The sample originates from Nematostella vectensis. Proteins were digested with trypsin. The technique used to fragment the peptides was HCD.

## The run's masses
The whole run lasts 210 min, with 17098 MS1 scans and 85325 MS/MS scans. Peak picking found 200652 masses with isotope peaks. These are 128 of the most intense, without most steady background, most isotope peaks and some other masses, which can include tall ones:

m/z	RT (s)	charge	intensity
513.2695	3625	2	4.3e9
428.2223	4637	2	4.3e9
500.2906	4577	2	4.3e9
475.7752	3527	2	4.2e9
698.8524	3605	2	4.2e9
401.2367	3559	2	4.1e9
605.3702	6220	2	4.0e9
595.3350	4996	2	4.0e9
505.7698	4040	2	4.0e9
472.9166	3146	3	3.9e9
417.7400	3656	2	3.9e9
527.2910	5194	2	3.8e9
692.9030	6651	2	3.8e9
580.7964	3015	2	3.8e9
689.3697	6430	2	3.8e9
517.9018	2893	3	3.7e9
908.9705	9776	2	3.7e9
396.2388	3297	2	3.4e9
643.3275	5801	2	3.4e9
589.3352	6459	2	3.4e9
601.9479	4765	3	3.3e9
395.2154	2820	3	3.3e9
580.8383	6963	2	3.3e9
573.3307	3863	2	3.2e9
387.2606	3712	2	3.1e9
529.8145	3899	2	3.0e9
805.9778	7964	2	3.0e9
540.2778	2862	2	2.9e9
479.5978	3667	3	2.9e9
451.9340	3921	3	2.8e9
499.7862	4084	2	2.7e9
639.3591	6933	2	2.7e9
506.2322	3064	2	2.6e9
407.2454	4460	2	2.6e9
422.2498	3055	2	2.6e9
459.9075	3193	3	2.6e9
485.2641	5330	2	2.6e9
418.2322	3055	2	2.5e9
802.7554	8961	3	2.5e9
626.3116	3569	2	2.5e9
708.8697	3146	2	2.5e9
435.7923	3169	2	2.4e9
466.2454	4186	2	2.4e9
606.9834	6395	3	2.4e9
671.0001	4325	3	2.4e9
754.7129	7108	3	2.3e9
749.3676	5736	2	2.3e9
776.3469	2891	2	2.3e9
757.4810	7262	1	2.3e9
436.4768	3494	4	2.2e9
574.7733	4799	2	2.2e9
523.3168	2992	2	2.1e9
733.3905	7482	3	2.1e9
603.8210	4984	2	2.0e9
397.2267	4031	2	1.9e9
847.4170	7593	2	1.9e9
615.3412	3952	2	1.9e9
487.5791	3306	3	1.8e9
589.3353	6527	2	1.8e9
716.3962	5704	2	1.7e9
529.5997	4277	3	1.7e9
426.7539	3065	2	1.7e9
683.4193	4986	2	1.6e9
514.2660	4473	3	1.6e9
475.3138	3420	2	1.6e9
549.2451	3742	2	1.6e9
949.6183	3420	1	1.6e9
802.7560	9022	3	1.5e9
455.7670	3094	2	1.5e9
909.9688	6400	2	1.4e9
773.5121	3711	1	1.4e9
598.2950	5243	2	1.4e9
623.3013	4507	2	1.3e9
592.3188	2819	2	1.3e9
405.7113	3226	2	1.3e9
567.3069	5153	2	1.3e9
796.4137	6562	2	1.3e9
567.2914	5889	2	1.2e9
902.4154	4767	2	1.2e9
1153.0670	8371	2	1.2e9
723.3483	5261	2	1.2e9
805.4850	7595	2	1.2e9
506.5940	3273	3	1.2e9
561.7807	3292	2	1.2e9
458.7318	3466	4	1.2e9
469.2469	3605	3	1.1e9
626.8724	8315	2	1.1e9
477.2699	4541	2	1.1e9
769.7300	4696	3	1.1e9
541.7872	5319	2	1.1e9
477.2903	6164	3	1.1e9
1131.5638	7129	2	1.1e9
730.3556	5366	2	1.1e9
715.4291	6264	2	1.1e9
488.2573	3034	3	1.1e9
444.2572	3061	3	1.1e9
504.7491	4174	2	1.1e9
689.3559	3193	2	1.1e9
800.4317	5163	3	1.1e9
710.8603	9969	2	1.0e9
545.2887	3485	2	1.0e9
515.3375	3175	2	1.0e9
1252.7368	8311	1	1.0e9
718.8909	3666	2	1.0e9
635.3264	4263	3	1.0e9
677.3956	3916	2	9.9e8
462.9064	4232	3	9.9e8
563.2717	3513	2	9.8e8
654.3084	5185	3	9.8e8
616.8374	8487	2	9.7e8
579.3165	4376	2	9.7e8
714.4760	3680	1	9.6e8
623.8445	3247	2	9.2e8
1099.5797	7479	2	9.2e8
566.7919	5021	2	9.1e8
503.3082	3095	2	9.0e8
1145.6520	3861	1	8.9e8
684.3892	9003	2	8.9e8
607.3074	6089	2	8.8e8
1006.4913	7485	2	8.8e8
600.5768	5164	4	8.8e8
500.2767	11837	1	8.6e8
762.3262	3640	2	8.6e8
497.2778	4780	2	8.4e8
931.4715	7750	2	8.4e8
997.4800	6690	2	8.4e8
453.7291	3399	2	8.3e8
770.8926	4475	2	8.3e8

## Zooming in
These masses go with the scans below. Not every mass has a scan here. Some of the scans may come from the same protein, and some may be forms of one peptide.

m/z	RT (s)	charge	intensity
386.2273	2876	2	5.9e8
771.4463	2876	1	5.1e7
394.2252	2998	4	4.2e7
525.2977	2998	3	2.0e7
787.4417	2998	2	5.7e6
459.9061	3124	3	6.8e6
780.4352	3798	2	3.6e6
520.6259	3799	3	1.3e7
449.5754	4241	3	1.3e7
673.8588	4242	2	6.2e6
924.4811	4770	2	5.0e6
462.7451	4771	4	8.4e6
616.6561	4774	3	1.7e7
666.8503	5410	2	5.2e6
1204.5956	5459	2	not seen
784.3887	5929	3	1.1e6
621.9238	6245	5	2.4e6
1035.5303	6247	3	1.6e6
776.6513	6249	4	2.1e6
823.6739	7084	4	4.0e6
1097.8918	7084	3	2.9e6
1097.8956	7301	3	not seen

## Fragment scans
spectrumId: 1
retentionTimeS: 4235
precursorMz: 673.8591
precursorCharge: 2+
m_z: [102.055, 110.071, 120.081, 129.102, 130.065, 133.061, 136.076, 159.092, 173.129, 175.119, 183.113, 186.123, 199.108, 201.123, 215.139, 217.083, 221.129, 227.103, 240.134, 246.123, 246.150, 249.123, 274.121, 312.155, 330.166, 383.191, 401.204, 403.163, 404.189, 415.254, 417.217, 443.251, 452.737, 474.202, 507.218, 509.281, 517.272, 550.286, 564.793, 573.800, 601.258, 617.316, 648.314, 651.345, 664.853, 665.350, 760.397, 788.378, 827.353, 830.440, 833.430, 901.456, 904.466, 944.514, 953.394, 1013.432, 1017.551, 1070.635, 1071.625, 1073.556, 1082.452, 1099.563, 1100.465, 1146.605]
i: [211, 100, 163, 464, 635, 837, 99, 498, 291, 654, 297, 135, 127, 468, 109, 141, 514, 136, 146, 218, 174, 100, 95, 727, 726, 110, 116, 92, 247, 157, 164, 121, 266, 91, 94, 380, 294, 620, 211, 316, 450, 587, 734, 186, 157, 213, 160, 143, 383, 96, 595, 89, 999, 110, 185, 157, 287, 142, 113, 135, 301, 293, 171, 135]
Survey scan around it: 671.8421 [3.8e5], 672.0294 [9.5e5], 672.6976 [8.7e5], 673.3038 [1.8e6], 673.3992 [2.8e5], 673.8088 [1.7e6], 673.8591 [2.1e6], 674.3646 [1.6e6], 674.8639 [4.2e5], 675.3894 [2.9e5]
Assignment: LSEIAK[Carbamidomethyl]MLNDR
Confidence: probable
Protein: Vitellogenin (NEMVEDRAFT_v1g205229, A7S177)
Annotation:
- 175.119: y1
- 404.189: y3
- 517.272: y4
- 648.314: y5
- 833.430: y6
- 417.217: y6++
- 904.466: y7
- 452.737: y7++
- 1017.551: y8
- 509.281: y8++
- 573.800: y9++
- 617.316: y10++
- 201.123: b2
- 330.166: b3
- 443.251: b4
- 830.440: b7
- 564.793: y9-H2O++
- 183.113: b2-H2O
- 312.155: b3-H2O
- 173.129: a2
- 415.254: a4
- 664.853: p-H2O++
- 665.350: p-NH3++
- 217.083: internal-SE
- 401.204: internal-SEIA
- 474.202: internal-MLND
- 102.055: imm(E)

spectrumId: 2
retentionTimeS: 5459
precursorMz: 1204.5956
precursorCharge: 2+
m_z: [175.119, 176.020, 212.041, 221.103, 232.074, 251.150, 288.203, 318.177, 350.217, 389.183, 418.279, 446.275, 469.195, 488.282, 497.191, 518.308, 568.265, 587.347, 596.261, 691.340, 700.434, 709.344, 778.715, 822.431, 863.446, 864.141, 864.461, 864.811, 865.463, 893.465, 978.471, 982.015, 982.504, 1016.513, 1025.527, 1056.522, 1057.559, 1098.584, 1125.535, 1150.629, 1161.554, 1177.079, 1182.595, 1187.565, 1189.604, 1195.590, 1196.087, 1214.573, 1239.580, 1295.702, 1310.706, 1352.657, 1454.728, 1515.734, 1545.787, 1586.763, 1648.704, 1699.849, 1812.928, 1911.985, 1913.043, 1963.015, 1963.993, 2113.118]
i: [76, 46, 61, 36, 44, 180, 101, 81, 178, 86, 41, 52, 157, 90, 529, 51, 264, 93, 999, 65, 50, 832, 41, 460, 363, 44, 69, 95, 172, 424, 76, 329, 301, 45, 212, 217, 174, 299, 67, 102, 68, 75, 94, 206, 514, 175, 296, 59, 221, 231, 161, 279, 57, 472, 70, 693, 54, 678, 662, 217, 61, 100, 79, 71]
Assignment: AC[Carbamidomethyl]QHVILAYLNFDK[Carbamidomethyl]C[Carbamidomethyl]TELR
Confidence: possible
Close rivals: AC[Carbamidomethyl]QHVILAYLNFDKC[Carbamidomethyl]TE[Carbamidomethyl]LR (unlikely)
Protein: Vitellogenin (NEMVEDRAFT_v1g205229, A7S177), if the peptide is right
Annotation, assuming the first:
- 175.119: y1
- 288.203: y2
- 863.446: y6
- 978.471: y7
- 1125.535: y8
- 1239.580: y9
- 1352.657: y10
- 1515.734: y11
- 1586.763: y12
- 1699.849: y13
- 1812.928: y14
- 1911.985: y15
- 232.074: b2
- 497.191: b4
- 596.261: b5
- 709.344: b6
- 822.431: b7
- 893.465: b8
- 1056.522: b9
- 1016.513: y16-NH3++
- 691.340: b6-H2O
- 469.195: a4
- 568.265: a5
- 1195.590: p-H2O++
- 1196.087: p-NH3++
- 350.217: internal-HVI

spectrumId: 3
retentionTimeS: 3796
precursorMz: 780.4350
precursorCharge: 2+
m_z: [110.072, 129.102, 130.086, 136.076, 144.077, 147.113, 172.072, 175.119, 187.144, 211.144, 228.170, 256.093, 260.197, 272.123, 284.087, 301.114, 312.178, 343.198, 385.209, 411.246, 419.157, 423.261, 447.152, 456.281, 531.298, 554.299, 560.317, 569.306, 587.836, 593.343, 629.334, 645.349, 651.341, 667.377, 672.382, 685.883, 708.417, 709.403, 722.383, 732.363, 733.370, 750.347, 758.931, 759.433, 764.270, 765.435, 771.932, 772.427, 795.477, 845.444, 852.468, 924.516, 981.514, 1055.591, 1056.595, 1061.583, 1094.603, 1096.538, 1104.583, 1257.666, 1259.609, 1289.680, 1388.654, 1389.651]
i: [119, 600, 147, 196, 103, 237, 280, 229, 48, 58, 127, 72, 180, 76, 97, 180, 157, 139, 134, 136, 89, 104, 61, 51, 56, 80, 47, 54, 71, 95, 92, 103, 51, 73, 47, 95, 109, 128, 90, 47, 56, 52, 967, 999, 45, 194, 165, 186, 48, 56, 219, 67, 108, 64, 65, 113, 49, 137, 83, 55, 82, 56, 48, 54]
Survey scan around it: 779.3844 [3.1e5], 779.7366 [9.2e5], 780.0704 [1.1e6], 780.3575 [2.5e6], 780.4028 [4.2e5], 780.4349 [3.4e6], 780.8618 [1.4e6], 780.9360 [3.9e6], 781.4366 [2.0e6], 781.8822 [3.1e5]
Assignment: not identified

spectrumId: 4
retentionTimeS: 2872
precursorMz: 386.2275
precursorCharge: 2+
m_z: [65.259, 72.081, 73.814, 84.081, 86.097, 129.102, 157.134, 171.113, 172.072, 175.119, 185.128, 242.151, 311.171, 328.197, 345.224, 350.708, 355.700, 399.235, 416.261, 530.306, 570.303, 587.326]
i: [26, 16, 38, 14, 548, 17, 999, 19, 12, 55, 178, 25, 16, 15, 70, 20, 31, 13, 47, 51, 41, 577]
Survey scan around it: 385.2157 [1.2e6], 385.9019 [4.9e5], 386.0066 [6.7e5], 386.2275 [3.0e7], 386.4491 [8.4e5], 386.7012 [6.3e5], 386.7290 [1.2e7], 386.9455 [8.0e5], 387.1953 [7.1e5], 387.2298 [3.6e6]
Assignment: AIGNAGLR
Confidence: confident
Protein: Vitellogenin (NEMVEDRAFT_v1g205229, A7S177)
Annotation:
- 175.119: y1
- 345.224: y3
- 416.261: y4
- 530.306: y5
- 587.326: y6
- 350.708: y7++
- 185.128: b2
- 242.151: b3
- 328.197: y3-NH3
- 399.235: y4-NH3
- 570.303: y6-NH3
- 157.134: a2
- 171.113: internal-IG
- 172.072: internal-GN
- 86.097: imm(L/I)

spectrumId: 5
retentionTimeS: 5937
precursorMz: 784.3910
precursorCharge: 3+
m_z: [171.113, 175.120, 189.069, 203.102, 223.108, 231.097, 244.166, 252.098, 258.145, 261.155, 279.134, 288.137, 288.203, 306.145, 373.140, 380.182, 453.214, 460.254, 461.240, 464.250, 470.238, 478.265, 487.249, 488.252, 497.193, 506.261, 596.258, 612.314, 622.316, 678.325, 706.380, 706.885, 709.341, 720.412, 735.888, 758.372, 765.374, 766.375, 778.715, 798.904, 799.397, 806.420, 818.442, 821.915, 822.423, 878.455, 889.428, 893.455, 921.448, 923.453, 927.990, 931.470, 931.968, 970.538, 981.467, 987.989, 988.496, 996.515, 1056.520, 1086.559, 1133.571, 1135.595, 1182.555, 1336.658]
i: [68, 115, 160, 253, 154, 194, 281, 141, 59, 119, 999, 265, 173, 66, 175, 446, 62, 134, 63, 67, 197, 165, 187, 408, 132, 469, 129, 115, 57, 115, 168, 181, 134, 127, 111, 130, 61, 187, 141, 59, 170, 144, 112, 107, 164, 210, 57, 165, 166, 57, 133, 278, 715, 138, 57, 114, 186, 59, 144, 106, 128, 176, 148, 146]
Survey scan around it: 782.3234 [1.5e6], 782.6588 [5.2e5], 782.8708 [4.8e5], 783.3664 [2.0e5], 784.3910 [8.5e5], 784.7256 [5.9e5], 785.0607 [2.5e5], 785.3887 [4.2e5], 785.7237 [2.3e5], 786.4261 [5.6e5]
Assignment: AC[Carbamidomethyl]QHVILAYLNFDKC[Carbamidomethyl]TELR
Confidence: confident
Protein: Vitellogenin (NEMVEDRAFT_v1g205229, A7S177)
Annotation:
- 175.120: y1
- 288.203: y2
- 678.325: y5
- 806.420: y6
- 921.448: y7
- 1182.555: y9
- 765.374: y12++
- 821.915: y13++
- 878.455: y14++
- 927.990: y15++
- 996.515: y16++
- 497.193: b4
- 596.258: b5
- 709.341: b6
- 822.423: b7
- 893.455: b8
- 1056.520: b9
- 778.715: p-NH3+++

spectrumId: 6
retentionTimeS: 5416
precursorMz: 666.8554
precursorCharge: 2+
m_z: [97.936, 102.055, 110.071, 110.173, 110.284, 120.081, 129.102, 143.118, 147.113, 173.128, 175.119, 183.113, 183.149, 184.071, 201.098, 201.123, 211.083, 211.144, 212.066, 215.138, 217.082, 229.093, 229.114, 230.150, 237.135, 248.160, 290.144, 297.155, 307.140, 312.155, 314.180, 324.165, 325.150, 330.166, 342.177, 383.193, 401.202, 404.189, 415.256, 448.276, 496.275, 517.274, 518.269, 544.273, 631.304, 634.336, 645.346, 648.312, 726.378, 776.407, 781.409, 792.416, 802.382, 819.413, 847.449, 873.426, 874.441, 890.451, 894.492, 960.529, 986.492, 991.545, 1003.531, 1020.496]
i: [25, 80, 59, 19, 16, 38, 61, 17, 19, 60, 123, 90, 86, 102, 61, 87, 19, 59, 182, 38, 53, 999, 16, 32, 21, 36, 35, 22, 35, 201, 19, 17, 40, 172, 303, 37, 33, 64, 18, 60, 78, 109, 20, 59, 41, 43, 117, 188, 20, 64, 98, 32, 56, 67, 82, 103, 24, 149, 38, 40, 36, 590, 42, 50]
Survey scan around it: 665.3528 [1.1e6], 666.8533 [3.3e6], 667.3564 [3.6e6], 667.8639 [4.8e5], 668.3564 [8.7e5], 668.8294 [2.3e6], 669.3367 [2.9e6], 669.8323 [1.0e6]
Relative to scan 1, this peptide measures about 14.01 Da lighter. The peaks in common include scan 1's b2, b3, y1, y3, y4 and y5. Shifted by that mass: scan 1's y6 to 819.413, y7 to 890.451, y8 to 1003.531.
Assignment: LSEIAK[Carbamyl]MLNDR
Confidence: probable
Protein: Vitellogenin (NEMVEDRAFT_v1g205229, A7S177)
Annotation:
- 175.119: y1
- 290.144: y2
- 404.189: y3
- 517.274: y4
- 648.312: y5
- 819.413: y6
- 890.451: y7
- 1003.531: y8
- 201.123: b2
- 330.166: b3
- 802.382: y6-NH3
- 401.202: y6-H2O++
- 873.426: y7-NH3
- 183.113: b2-H2O
- 312.155: b3-H2O
- 496.275: b5-H2O
- 173.128: a2
- 102.055: imm(E)

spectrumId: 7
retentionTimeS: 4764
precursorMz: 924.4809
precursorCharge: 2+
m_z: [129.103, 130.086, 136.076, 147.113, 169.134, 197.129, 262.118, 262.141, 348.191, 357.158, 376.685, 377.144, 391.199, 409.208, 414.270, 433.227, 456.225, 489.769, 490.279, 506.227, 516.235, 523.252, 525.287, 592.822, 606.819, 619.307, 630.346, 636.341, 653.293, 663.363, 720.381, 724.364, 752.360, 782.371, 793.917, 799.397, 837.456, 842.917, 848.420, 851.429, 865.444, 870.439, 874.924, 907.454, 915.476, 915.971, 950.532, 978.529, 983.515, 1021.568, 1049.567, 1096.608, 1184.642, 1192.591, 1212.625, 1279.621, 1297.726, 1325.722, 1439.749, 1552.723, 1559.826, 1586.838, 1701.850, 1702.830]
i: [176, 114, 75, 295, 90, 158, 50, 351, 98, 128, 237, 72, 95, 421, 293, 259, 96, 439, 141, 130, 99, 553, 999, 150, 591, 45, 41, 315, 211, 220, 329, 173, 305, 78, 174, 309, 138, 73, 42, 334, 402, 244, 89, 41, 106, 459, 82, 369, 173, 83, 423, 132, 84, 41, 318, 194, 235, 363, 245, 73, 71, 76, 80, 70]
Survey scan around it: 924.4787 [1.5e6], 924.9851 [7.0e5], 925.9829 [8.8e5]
Assignment: RAC[Carbamidomethyl]QHVILAYLNFDK
Confidence: confident
Protein: Vitellogenin (NEMVEDRAFT_v1g205229, A7S177)
Annotation:
- 147.113: y1
- 262.141: y2
- 409.208: y3
- 523.252: y4
- 636.341: y5
- 799.397: y6
- 870.439: y7
- 983.515: y8
- 1096.608: y9
- 516.235: b4
- 653.293: b5
- 752.360: b6
- 865.444: b7
- 433.227: b7++
- 978.529: b8
- 489.769: b8++
- 1049.567: b9
- 525.287: b9++
- 1212.625: b10
- 606.819: b10++
- 1325.722: b11
- 663.363: b11++
- 1439.749: b12
- 720.381: b12++
- 1586.838: b13
- 793.917: b13++
- 1701.850: b14
- 851.429: b14++
- 129.103: y1-H2O
- 130.086: y1-NH3
- 391.199: y3-H2O
- 506.227: y4-NH3
- 619.307: y5-NH3
- 782.371: y6-NH3
- 848.420: b7-NH3
- 842.917: b14-NH3++
- 724.364: a6
- 837.456: a7
- 950.532: a8
- 1021.568: a9
- 1184.642: a10
- 1297.726: a11
- 915.476: p-H2O++
- 915.971: p-NH3++
- 262.118: internal-NF
- 348.191: internal-LAY
- 377.144: internal-NFD
- 136.076: imm(Y)

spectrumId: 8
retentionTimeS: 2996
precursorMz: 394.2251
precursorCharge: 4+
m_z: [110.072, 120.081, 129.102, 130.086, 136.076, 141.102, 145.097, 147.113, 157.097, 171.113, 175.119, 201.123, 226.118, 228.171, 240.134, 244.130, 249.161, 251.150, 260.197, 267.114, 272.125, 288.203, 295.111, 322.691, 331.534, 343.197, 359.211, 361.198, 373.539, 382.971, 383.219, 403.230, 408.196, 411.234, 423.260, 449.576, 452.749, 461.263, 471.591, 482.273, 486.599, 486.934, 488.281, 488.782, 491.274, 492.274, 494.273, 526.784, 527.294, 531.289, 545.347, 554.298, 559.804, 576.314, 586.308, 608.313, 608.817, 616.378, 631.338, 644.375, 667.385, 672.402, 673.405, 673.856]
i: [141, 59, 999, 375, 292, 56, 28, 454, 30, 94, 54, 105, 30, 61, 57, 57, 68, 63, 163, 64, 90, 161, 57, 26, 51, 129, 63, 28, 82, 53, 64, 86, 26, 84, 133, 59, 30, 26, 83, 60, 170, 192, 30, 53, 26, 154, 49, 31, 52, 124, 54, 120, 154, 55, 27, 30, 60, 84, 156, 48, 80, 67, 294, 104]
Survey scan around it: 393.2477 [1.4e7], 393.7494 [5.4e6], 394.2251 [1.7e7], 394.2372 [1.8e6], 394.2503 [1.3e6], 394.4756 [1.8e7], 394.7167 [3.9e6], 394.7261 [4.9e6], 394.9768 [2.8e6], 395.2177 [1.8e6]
Assignment: VKDIHEK[Carbamidomethyl]IMYIK
Confidence: possible
Close rivals: VKDIH[Carbamidomethyl]EKIMYIK (unlikely); VKDIHE[Carbamidomethyl]KIMYIK (unlikely)
Protein: Vitellogenin (NEMVEDRAFT_v1g205229, A7S177), if the peptide is right
Annotation, assuming the first:
- 147.113: y1
- 260.197: y2
- 423.260: y3
- 554.298: y4
- 667.385: y5
- 491.274: y7++
- 559.804: y8++
- 373.539: y8+++
- 411.234: y9+++
- 673.856: y10++
- 449.576: y10+++
- 492.274: y11+++
- 228.171: b2
- 343.197: b3
- 576.314: b9++
- 129.102: y1-H2O
- 130.086: y1-NH3
- 482.273: y7-H2O++
- 408.196: internal-IMY
- 494.273: internal-KDIH
- 110.072: imm(H)
- 136.076: imm(Y)

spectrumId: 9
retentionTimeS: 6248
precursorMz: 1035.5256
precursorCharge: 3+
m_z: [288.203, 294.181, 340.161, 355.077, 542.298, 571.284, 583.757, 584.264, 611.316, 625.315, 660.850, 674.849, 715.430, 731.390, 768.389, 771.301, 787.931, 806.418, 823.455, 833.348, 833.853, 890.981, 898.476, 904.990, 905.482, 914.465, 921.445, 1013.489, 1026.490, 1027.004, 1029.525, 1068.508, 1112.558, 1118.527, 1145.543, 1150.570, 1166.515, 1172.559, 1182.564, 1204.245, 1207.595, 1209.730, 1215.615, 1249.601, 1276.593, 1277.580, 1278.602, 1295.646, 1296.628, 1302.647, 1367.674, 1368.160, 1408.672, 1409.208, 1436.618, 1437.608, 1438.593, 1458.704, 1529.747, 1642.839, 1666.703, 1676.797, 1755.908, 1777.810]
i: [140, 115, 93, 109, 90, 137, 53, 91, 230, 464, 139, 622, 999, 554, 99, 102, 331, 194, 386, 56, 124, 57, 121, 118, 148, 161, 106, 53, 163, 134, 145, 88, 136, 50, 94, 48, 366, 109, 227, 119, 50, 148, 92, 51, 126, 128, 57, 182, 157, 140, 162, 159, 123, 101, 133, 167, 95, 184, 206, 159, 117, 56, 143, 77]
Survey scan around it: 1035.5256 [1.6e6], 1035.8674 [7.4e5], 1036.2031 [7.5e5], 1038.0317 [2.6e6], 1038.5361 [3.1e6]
Assignment: AIGNAGLRAC[Carbamidomethyl]QHVILAYLNFDKC[Carbamidomethyl]TELR with an M+1 precursor
Confidence: probable
Protein: Vitellogenin (NEMVEDRAFT_v1g205229, A7S177)
Annotation:
- 288.203: y2
- 806.418: y6
- 921.445: y7
- 1068.508: y8
- 1182.564: y9
- 1295.646: y10
- 1458.704: y11
- 1529.747: y12
- 1642.839: y13
- 1755.908: y14
- 1112.558: b11
- 1249.601: b12
- 625.315: b12++
- 674.849: b13++
- 731.390: b14++
- 787.931: b15++
- 823.455: b16++
- 904.990: b17++
- 1278.602: y10-NH3
- 1029.525: p-NH3+++

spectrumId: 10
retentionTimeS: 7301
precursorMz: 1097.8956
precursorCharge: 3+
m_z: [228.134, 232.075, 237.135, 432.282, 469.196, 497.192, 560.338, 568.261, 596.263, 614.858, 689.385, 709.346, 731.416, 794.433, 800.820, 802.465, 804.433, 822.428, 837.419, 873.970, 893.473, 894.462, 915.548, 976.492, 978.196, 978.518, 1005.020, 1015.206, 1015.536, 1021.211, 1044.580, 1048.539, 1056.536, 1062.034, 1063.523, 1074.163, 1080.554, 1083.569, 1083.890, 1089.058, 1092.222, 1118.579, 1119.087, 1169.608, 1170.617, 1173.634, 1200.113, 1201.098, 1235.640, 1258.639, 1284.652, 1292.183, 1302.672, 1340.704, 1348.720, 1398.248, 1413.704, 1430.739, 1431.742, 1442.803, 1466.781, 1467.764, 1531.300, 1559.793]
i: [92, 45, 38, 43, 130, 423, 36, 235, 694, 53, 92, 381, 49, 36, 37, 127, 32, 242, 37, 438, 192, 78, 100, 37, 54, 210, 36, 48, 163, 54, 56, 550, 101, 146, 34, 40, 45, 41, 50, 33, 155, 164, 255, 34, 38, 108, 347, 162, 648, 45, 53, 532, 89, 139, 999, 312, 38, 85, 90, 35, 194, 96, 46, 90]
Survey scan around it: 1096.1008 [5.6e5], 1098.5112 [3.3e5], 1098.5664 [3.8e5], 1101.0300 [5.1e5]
Against scan 5, this peptide measures about 940.51 Da heavier. Recurring here: that scan's b4, b5, b6, b7, b8 and b9. Shifted by that mass, divided by the ion's charge: scan 5's y12++ to 1235.640 (y20++ here), y13++ to 1292.183 (y21++ here), y14++ to 1348.720 (y22++ here), y15++ to 1398.248 (y23++ here), y16++ to 1466.781 (y24++ here).
Assignment: AC[Carbamidomethyl]QHVILAYLNFDKC[Carbamidomethyl]TELRVESVWALR
Confidence: confident
Protein: Vitellogenin (NEMVEDRAFT_v1g205229, A7S177)
Annotation:
- 731.416: y6
- 614.858: y10++
- 873.970: y14++
- 1005.020: y16++
- 1062.034: y17++
- 1118.579: y18++
- 1200.113: y19++
- 1235.640: y20++
- 1292.183: y21++
- 1348.720: y22++
- 1398.248: y23++
- 1466.781: y24++
- 978.196: y24+++
- 232.075: b2
- 497.192: b4
- 596.263: b5
- 709.346: b6
- 822.428: b7
- 893.473: b8
- 1056.536: b9
- 1169.608: b10
- 1430.739: b12
- 837.419: b14++
- 804.433: b7-H2O
- 1413.704: b12-NH3
- 469.196: a4
- 794.433: a7
- 1092.222: p-NH3+++
- 228.134: internal-LN
- 237.135: internal-HV
- 1119.087: y18++ isotope
- 1170.617: b10 isotope
- 1431.742: b12 isotope

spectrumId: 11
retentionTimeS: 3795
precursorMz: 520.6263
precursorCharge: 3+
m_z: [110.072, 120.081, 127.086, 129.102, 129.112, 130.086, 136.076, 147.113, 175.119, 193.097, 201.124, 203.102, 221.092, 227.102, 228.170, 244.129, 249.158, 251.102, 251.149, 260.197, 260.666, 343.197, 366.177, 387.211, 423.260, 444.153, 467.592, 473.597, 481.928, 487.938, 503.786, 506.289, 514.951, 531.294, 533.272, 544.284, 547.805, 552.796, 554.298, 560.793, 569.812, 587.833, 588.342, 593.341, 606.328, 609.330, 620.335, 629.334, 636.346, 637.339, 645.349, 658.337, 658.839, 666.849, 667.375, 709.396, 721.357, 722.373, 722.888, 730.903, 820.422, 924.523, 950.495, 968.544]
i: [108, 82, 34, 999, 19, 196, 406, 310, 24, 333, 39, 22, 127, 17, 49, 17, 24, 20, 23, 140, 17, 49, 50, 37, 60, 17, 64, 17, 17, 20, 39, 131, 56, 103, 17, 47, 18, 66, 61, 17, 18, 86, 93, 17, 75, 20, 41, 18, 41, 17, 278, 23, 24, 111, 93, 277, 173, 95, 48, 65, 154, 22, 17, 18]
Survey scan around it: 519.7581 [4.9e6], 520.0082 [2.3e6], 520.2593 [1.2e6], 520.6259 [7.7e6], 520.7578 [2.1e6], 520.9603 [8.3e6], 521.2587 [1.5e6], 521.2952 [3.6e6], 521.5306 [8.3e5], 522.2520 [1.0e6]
Assignment: [Carbamyl]-VKDIHEKIMYIK
Confidence: possible
Close rivals: VKDIHEK[Carbamyl]IMYIK (possible)
Protein: Vitellogenin (NEMVEDRAFT_v1g205229, A7S177)
Annotation, assuming the first:
- 147.113: y1
- 260.197: y2
- 423.260: y3
- 554.298: y4
- 924.523: y7
- 531.294: y8++
- 587.833: y9++
- 645.349: y10++
- 709.396: y11++
- 636.346: b5
- 503.786: b8++
- 129.102: y1-H2O
- 130.086: y1-NH3
- 127.086: b2-H2O++
- 560.793: b9-NH3++
- 514.951: p-NH3+++
- 244.129: internal-KD
- 251.149: internal-IH
- 366.177: internal-DIH
- 110.072: imm(H)
- 136.076: imm(Y)

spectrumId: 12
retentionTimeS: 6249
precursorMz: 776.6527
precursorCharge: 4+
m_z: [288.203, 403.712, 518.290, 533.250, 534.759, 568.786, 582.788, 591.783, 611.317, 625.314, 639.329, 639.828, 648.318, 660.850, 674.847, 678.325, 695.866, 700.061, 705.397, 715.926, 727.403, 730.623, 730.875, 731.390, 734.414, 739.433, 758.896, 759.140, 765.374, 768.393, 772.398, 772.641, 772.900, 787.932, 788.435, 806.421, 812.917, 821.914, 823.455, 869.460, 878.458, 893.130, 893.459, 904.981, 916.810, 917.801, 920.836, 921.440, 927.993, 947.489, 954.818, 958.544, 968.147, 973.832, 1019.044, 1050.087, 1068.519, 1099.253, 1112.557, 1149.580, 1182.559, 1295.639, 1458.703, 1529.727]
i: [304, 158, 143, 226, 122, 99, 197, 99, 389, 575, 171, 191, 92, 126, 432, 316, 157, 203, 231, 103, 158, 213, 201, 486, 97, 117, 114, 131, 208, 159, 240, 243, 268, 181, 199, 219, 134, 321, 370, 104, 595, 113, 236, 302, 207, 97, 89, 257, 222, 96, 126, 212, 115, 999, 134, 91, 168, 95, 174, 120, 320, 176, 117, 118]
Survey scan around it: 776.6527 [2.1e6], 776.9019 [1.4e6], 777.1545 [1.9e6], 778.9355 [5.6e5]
Against scan 5, the neutral mass is about 752.43 Da heavier. Recurring here: that scan's y5, y6, y7, y9, y12++, y13++, y14++ and y15++.
Assignment: AIGNAGLRAC[Carbamidomethyl]QHVILAYLNFDKC[Carbamidomethyl]TELR
Confidence: confident
Protein: Vitellogenin (NEMVEDRAFT_v1g205229, A7S177)
Annotation:
- 288.203: y2
- 518.290: y4
- 678.325: y5
- 806.421: y6
- 403.712: y6++
- 921.440: y7
- 1068.519: y8
- 534.759: y8++
- 1182.559: y9
- 591.783: y9++
- 1295.639: y10
- 648.318: y10++
- 1458.703: y11
- 1529.727: y12
- 765.374: y12++
- 821.914: y13++
- 878.458: y14++
- 927.993: y15++
- 893.130: y22+++
- 916.810: y23+++
- 954.818: y24+++
- 973.832: y25+++
- 730.623: y25++++
- 758.896: y26++++
- 1112.557: b11
- 625.314: b12++
- 674.847: b13++
- 731.390: b14++
- 787.932: b15++
- 823.455: b16++
- 904.981: b17++
- 1149.580: b21++
- 812.917: y13-H2O++
- 869.460: y14-H2O++
- 772.398: p-NH3++++
- 730.875: y25++++ isotope
- 759.140: y26++++ isotope
- 788.435: b15++ isotope
- 893.459: y22+++ isotope

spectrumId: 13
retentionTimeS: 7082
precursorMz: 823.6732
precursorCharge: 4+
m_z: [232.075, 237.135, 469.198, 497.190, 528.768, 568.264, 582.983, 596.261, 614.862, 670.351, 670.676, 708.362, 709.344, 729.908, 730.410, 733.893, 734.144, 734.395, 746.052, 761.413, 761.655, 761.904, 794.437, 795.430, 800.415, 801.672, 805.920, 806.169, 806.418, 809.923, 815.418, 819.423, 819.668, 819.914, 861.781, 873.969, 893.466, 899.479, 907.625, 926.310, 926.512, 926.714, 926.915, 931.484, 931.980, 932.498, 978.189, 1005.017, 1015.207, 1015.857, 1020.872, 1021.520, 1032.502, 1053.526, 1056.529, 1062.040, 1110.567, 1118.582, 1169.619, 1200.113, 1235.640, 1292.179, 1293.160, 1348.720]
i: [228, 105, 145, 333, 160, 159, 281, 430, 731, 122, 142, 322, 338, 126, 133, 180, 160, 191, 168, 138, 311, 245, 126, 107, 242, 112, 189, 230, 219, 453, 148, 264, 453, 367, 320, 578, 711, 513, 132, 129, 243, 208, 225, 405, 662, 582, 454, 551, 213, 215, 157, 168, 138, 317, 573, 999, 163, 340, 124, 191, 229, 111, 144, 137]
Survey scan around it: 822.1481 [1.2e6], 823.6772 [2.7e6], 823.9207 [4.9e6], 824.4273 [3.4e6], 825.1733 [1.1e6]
The same neutral mass as scan 10, at another charge, but 4 min earlier. Shared peaks include scan 10's y16++, y17++, y18++, y19++, y20++, y21++, y22++ and y24+++.
Assignment: AC[Carbamidomethyl]QHVILAYLNFDKC[Carbamidomethyl]TELRVESVWALR
Confidence: confident
Protein: Vitellogenin (NEMVEDRAFT_v1g205229, A7S177)
Annotation:
- 614.862: y10++
- 729.908: y12++
- 809.923: y13++
- 873.969: y14++
- 582.983: y14+++
- 931.484: y15++
- 1005.017: y16++
- 670.351: y16+++
- 1062.040: y17++
- 708.362: y17+++
- 1118.582: y18++
- 746.052: y18+++
- 1200.113: y19++
- 800.415: y19+++
- 1235.640: y20++
- 1292.179: y21++
- 861.781: y21+++
- 1348.720: y22++
- 899.479: y22+++
- 932.498: y23+++
- 978.189: y24+++
- 733.893: y24++++
- 1020.872: y25+++
- 805.920: y26++++
- 232.075: b2
- 497.190: b4
- 596.261: b5
- 709.344: b6
- 893.466: b8
- 1056.529: b9
- 528.768: b9++
- 1169.619: b10
- 1053.526: y17-NH3++
- 469.198: a4
- 568.264: a5
- 819.423: p-NH3++++
- 237.135: internal-HV
- 730.410: y12++ isotope
- 734.144: y24++++ isotope
- 734.395: y24++++ 2nd isotope
- 806.169: y26++++ isotope
- 806.418: y26++++ 2nd isotope
- 819.668: p-NH3++++ isotope
- 819.914: p-NH3++++ 2nd isotope
- 931.980: y15++ isotope

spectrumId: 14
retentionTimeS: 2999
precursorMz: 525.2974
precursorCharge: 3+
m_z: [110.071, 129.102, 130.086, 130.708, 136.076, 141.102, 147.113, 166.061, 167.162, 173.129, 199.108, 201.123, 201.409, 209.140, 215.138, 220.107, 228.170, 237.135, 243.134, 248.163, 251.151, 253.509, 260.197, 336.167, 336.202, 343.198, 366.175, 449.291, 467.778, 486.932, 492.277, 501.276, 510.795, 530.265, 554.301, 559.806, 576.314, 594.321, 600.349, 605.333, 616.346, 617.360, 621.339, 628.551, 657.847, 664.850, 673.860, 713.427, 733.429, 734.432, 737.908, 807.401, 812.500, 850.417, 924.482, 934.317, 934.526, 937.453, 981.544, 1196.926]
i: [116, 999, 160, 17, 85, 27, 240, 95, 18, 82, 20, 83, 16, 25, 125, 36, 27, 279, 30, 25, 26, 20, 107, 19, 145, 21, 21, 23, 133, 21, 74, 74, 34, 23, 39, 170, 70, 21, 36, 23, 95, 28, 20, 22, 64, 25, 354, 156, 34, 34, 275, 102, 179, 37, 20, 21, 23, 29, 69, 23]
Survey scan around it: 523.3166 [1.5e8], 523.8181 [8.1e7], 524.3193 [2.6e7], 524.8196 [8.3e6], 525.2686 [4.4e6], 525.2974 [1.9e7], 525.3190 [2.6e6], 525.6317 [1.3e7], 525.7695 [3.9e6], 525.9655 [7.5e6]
Assignment: VKDIHEK[Carbamidomethyl]IMYIK
Confidence: possible
Close rivals: VKDIHE[Carbamidomethyl]KIMYIK (unlikely)
Protein: Vitellogenin (NEMVEDRAFT_v1g205229, A7S177), if the peptide is right
Annotation, assuming the first:
- 147.113: y1
- 260.197: y2
- 554.301: y4
- 981.544: y7
- 559.806: y8++
- 616.346: y9++
- 673.860: y10++
- 737.908: y11++
- 492.277: y11+++
- 228.170: b2
- 343.198: b3
- 510.795: b8++
- 576.314: b9++
- 657.847: b10++
- 129.102: y1-H2O
- 130.086: y1-NH3
- 664.850: y10-H2O++
- 366.175: internal-DIH
- 110.071: imm(H)
- 136.076: imm(Y)

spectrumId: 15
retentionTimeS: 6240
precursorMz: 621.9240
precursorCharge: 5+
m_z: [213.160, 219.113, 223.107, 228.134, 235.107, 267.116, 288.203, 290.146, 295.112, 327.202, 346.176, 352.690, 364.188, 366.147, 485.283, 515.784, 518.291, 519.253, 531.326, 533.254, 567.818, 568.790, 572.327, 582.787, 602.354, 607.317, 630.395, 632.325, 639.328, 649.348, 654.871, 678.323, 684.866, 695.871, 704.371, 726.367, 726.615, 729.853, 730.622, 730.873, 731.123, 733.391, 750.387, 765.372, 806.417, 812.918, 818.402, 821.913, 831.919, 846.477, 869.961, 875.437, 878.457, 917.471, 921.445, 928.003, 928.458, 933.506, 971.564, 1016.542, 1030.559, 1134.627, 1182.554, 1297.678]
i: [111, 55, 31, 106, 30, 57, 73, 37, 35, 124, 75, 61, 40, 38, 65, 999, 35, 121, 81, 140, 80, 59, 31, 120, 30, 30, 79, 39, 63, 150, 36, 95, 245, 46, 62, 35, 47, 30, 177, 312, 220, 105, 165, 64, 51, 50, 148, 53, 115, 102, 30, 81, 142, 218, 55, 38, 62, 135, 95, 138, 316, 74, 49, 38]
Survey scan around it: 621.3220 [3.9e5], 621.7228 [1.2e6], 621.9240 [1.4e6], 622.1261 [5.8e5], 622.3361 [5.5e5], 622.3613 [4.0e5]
Assignment: AIGNAGLRAC[Carbamidomethyl]QHVILAYLNFDKC[Carbamidomethyl]TELR with an M+2 precursor
Confidence: likely
Close rivals: AIGN[Deamidated]AGLRAC[Carbamidomethyl]QHVILAYLNFDKC[Carbamidomethyl]TELR with an M+1 precursor (unlikely)
Protein: Vitellogenin (NEMVEDRAFT_v1g205229, A7S177)
Annotation, assuming the first:
- 288.203: y2
- 518.291: y4
- 678.323: y5
- 806.417: y6
- 921.445: y7
- 1182.554: y9
- 729.853: y11++
- 765.372: y12++
- 821.913: y13++
- 878.457: y14++
- 607.317: y26^5

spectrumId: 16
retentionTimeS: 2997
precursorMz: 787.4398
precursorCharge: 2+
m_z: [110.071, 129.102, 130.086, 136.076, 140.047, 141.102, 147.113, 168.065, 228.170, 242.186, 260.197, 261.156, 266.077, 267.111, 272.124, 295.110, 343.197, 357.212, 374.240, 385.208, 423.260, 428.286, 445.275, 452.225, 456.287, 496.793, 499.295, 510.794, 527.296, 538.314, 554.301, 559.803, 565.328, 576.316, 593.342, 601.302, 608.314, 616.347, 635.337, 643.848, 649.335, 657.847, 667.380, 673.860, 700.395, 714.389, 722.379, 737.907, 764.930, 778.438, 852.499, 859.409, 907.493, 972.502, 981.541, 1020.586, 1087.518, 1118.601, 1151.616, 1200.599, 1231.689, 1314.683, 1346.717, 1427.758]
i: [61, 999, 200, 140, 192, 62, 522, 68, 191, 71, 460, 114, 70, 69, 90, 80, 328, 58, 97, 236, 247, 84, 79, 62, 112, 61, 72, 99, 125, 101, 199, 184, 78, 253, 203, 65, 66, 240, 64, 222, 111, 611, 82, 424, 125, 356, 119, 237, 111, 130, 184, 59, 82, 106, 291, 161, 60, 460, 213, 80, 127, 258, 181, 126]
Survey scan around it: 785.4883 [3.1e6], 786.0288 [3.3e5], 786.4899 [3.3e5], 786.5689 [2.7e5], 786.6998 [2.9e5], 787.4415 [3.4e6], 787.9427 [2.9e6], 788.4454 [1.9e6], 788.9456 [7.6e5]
Assignment: VKDIHEK[Carbamidomethyl]IMYIK
Confidence: probable
Protein: Vitellogenin (NEMVEDRAFT_v1g205229, A7S177)
Annotation:
- 147.113: y1
- 260.197: y2
- 423.260: y3
- 554.301: y4
- 667.380: y5
- 852.499: y6
- 981.541: y7
- 1118.601: y8
- 559.803: y8++
- 1231.689: y9
- 616.347: y9++
- 1346.717: y10
- 673.860: y10++
- 737.907: y11++
- 228.170: b2
- 343.197: b3
- 456.287: b4
- 593.342: b5
- 722.379: b6
- 907.493: b7
- 1020.586: b8
- 510.794: b8++
- 1151.616: b9
- 576.316: b9++
- 1314.683: b10
- 657.847: b10++
- 1427.758: b11
- 714.389: b11++
- 129.102: y1-H2O
- 130.086: y1-NH3
- 242.186: y2-H2O
- 649.335: b10-NH3++
- 428.286: a4
- 778.438: p-H2O++
- 267.111: internal-HE
- 295.110: internal-MY
- 357.212: internal-KDI
- 452.225: internal-HEK[Carbamidomethyl]
- 110.071: imm(H)
- 136.076: imm(Y)

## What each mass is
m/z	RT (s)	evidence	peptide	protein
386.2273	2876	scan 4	AIGNAGLR	Vitellogenin (A7S177)
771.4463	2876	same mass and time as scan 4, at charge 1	AIGNAGLR	Vitellogenin (A7S177)
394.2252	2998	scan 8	VKDIHEK[Carbamidomethyl]IMYIK (only a guess)	Vitellogenin (A7S177), if the peptide is right
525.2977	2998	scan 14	VKDIHEK[Carbamidomethyl]IMYIK (uncertain)	Vitellogenin (A7S177), if the peptide is right
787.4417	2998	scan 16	VKDIHEK[Carbamidomethyl]IMYIK	Vitellogenin (A7S177)
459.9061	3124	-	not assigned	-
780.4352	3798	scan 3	not assigned	-
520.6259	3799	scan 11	[Carbamyl]-VKDIHEKIMYIK (site uncertain)	Vitellogenin (A7S177)
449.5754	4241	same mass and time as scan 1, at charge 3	LSEIAK[Carbamidomethyl]MLNDR	Vitellogenin (A7S177)
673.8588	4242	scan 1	LSEIAK[Carbamidomethyl]MLNDR	Vitellogenin (A7S177)
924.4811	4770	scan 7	RAC[Carbamidomethyl]QHVILAYLNFDK	Vitellogenin (A7S177)
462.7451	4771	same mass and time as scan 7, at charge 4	RAC[Carbamidomethyl]QHVILAYLNFDK	Vitellogenin (A7S177)
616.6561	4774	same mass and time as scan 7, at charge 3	RAC[Carbamidomethyl]QHVILAYLNFDK	Vitellogenin (A7S177)
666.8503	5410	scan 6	LSEIAK[Carbamyl]MLNDR	Vitellogenin (A7S177)
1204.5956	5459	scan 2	AC[Carbamidomethyl]QHVILAYLNFDK[Carbamidomethyl]C[Carbamidomethyl]TELR (uncertain)	Vitellogenin (A7S177), if the peptide is right
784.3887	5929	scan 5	AC[Carbamidomethyl]QHVILAYLNFDKC[Carbamidomethyl]TELR	Vitellogenin (A7S177)
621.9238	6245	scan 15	AIGNAGLRAC[Carbamidomethyl]QHVILAYLNFDKC[Carbamidomethyl]TELR with an M+2 precursor (uncertain)	Vitellogenin (A7S177)
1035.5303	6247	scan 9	AIGNAGLRAC[Carbamidomethyl]QHVILAYLNFDKC[Carbamidomethyl]TELR with an M+1 precursor	Vitellogenin (A7S177)
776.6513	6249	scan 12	AIGNAGLRAC[Carbamidomethyl]QHVILAYLNFDKC[Carbamidomethyl]TELR	Vitellogenin (A7S177)
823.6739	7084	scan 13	AC[Carbamidomethyl]QHVILAYLNFDKC[Carbamidomethyl]TELRVESVWALR	Vitellogenin (A7S177)
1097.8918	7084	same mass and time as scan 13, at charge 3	AC[Carbamidomethyl]QHVILAYLNFDKC[Carbamidomethyl]TELRVESVWALR	Vitellogenin (A7S177)
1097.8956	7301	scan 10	AC[Carbamidomethyl]QHVILAYLNFDKC[Carbamidomethyl]TELRVESVWALR	Vitellogenin (A7S177)

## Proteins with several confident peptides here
- Scans 1, 4, 5, 6, 7, 9, 10, 11, 12, 13, 15 and 16: 7 peptides of Vitellogenin (NEMVEDRAFT_v1g205229, A7S177). These scans cover residues 543-553 and 557-603 of its 1488 residues. Scans 2, 8 and 14 may belong here too.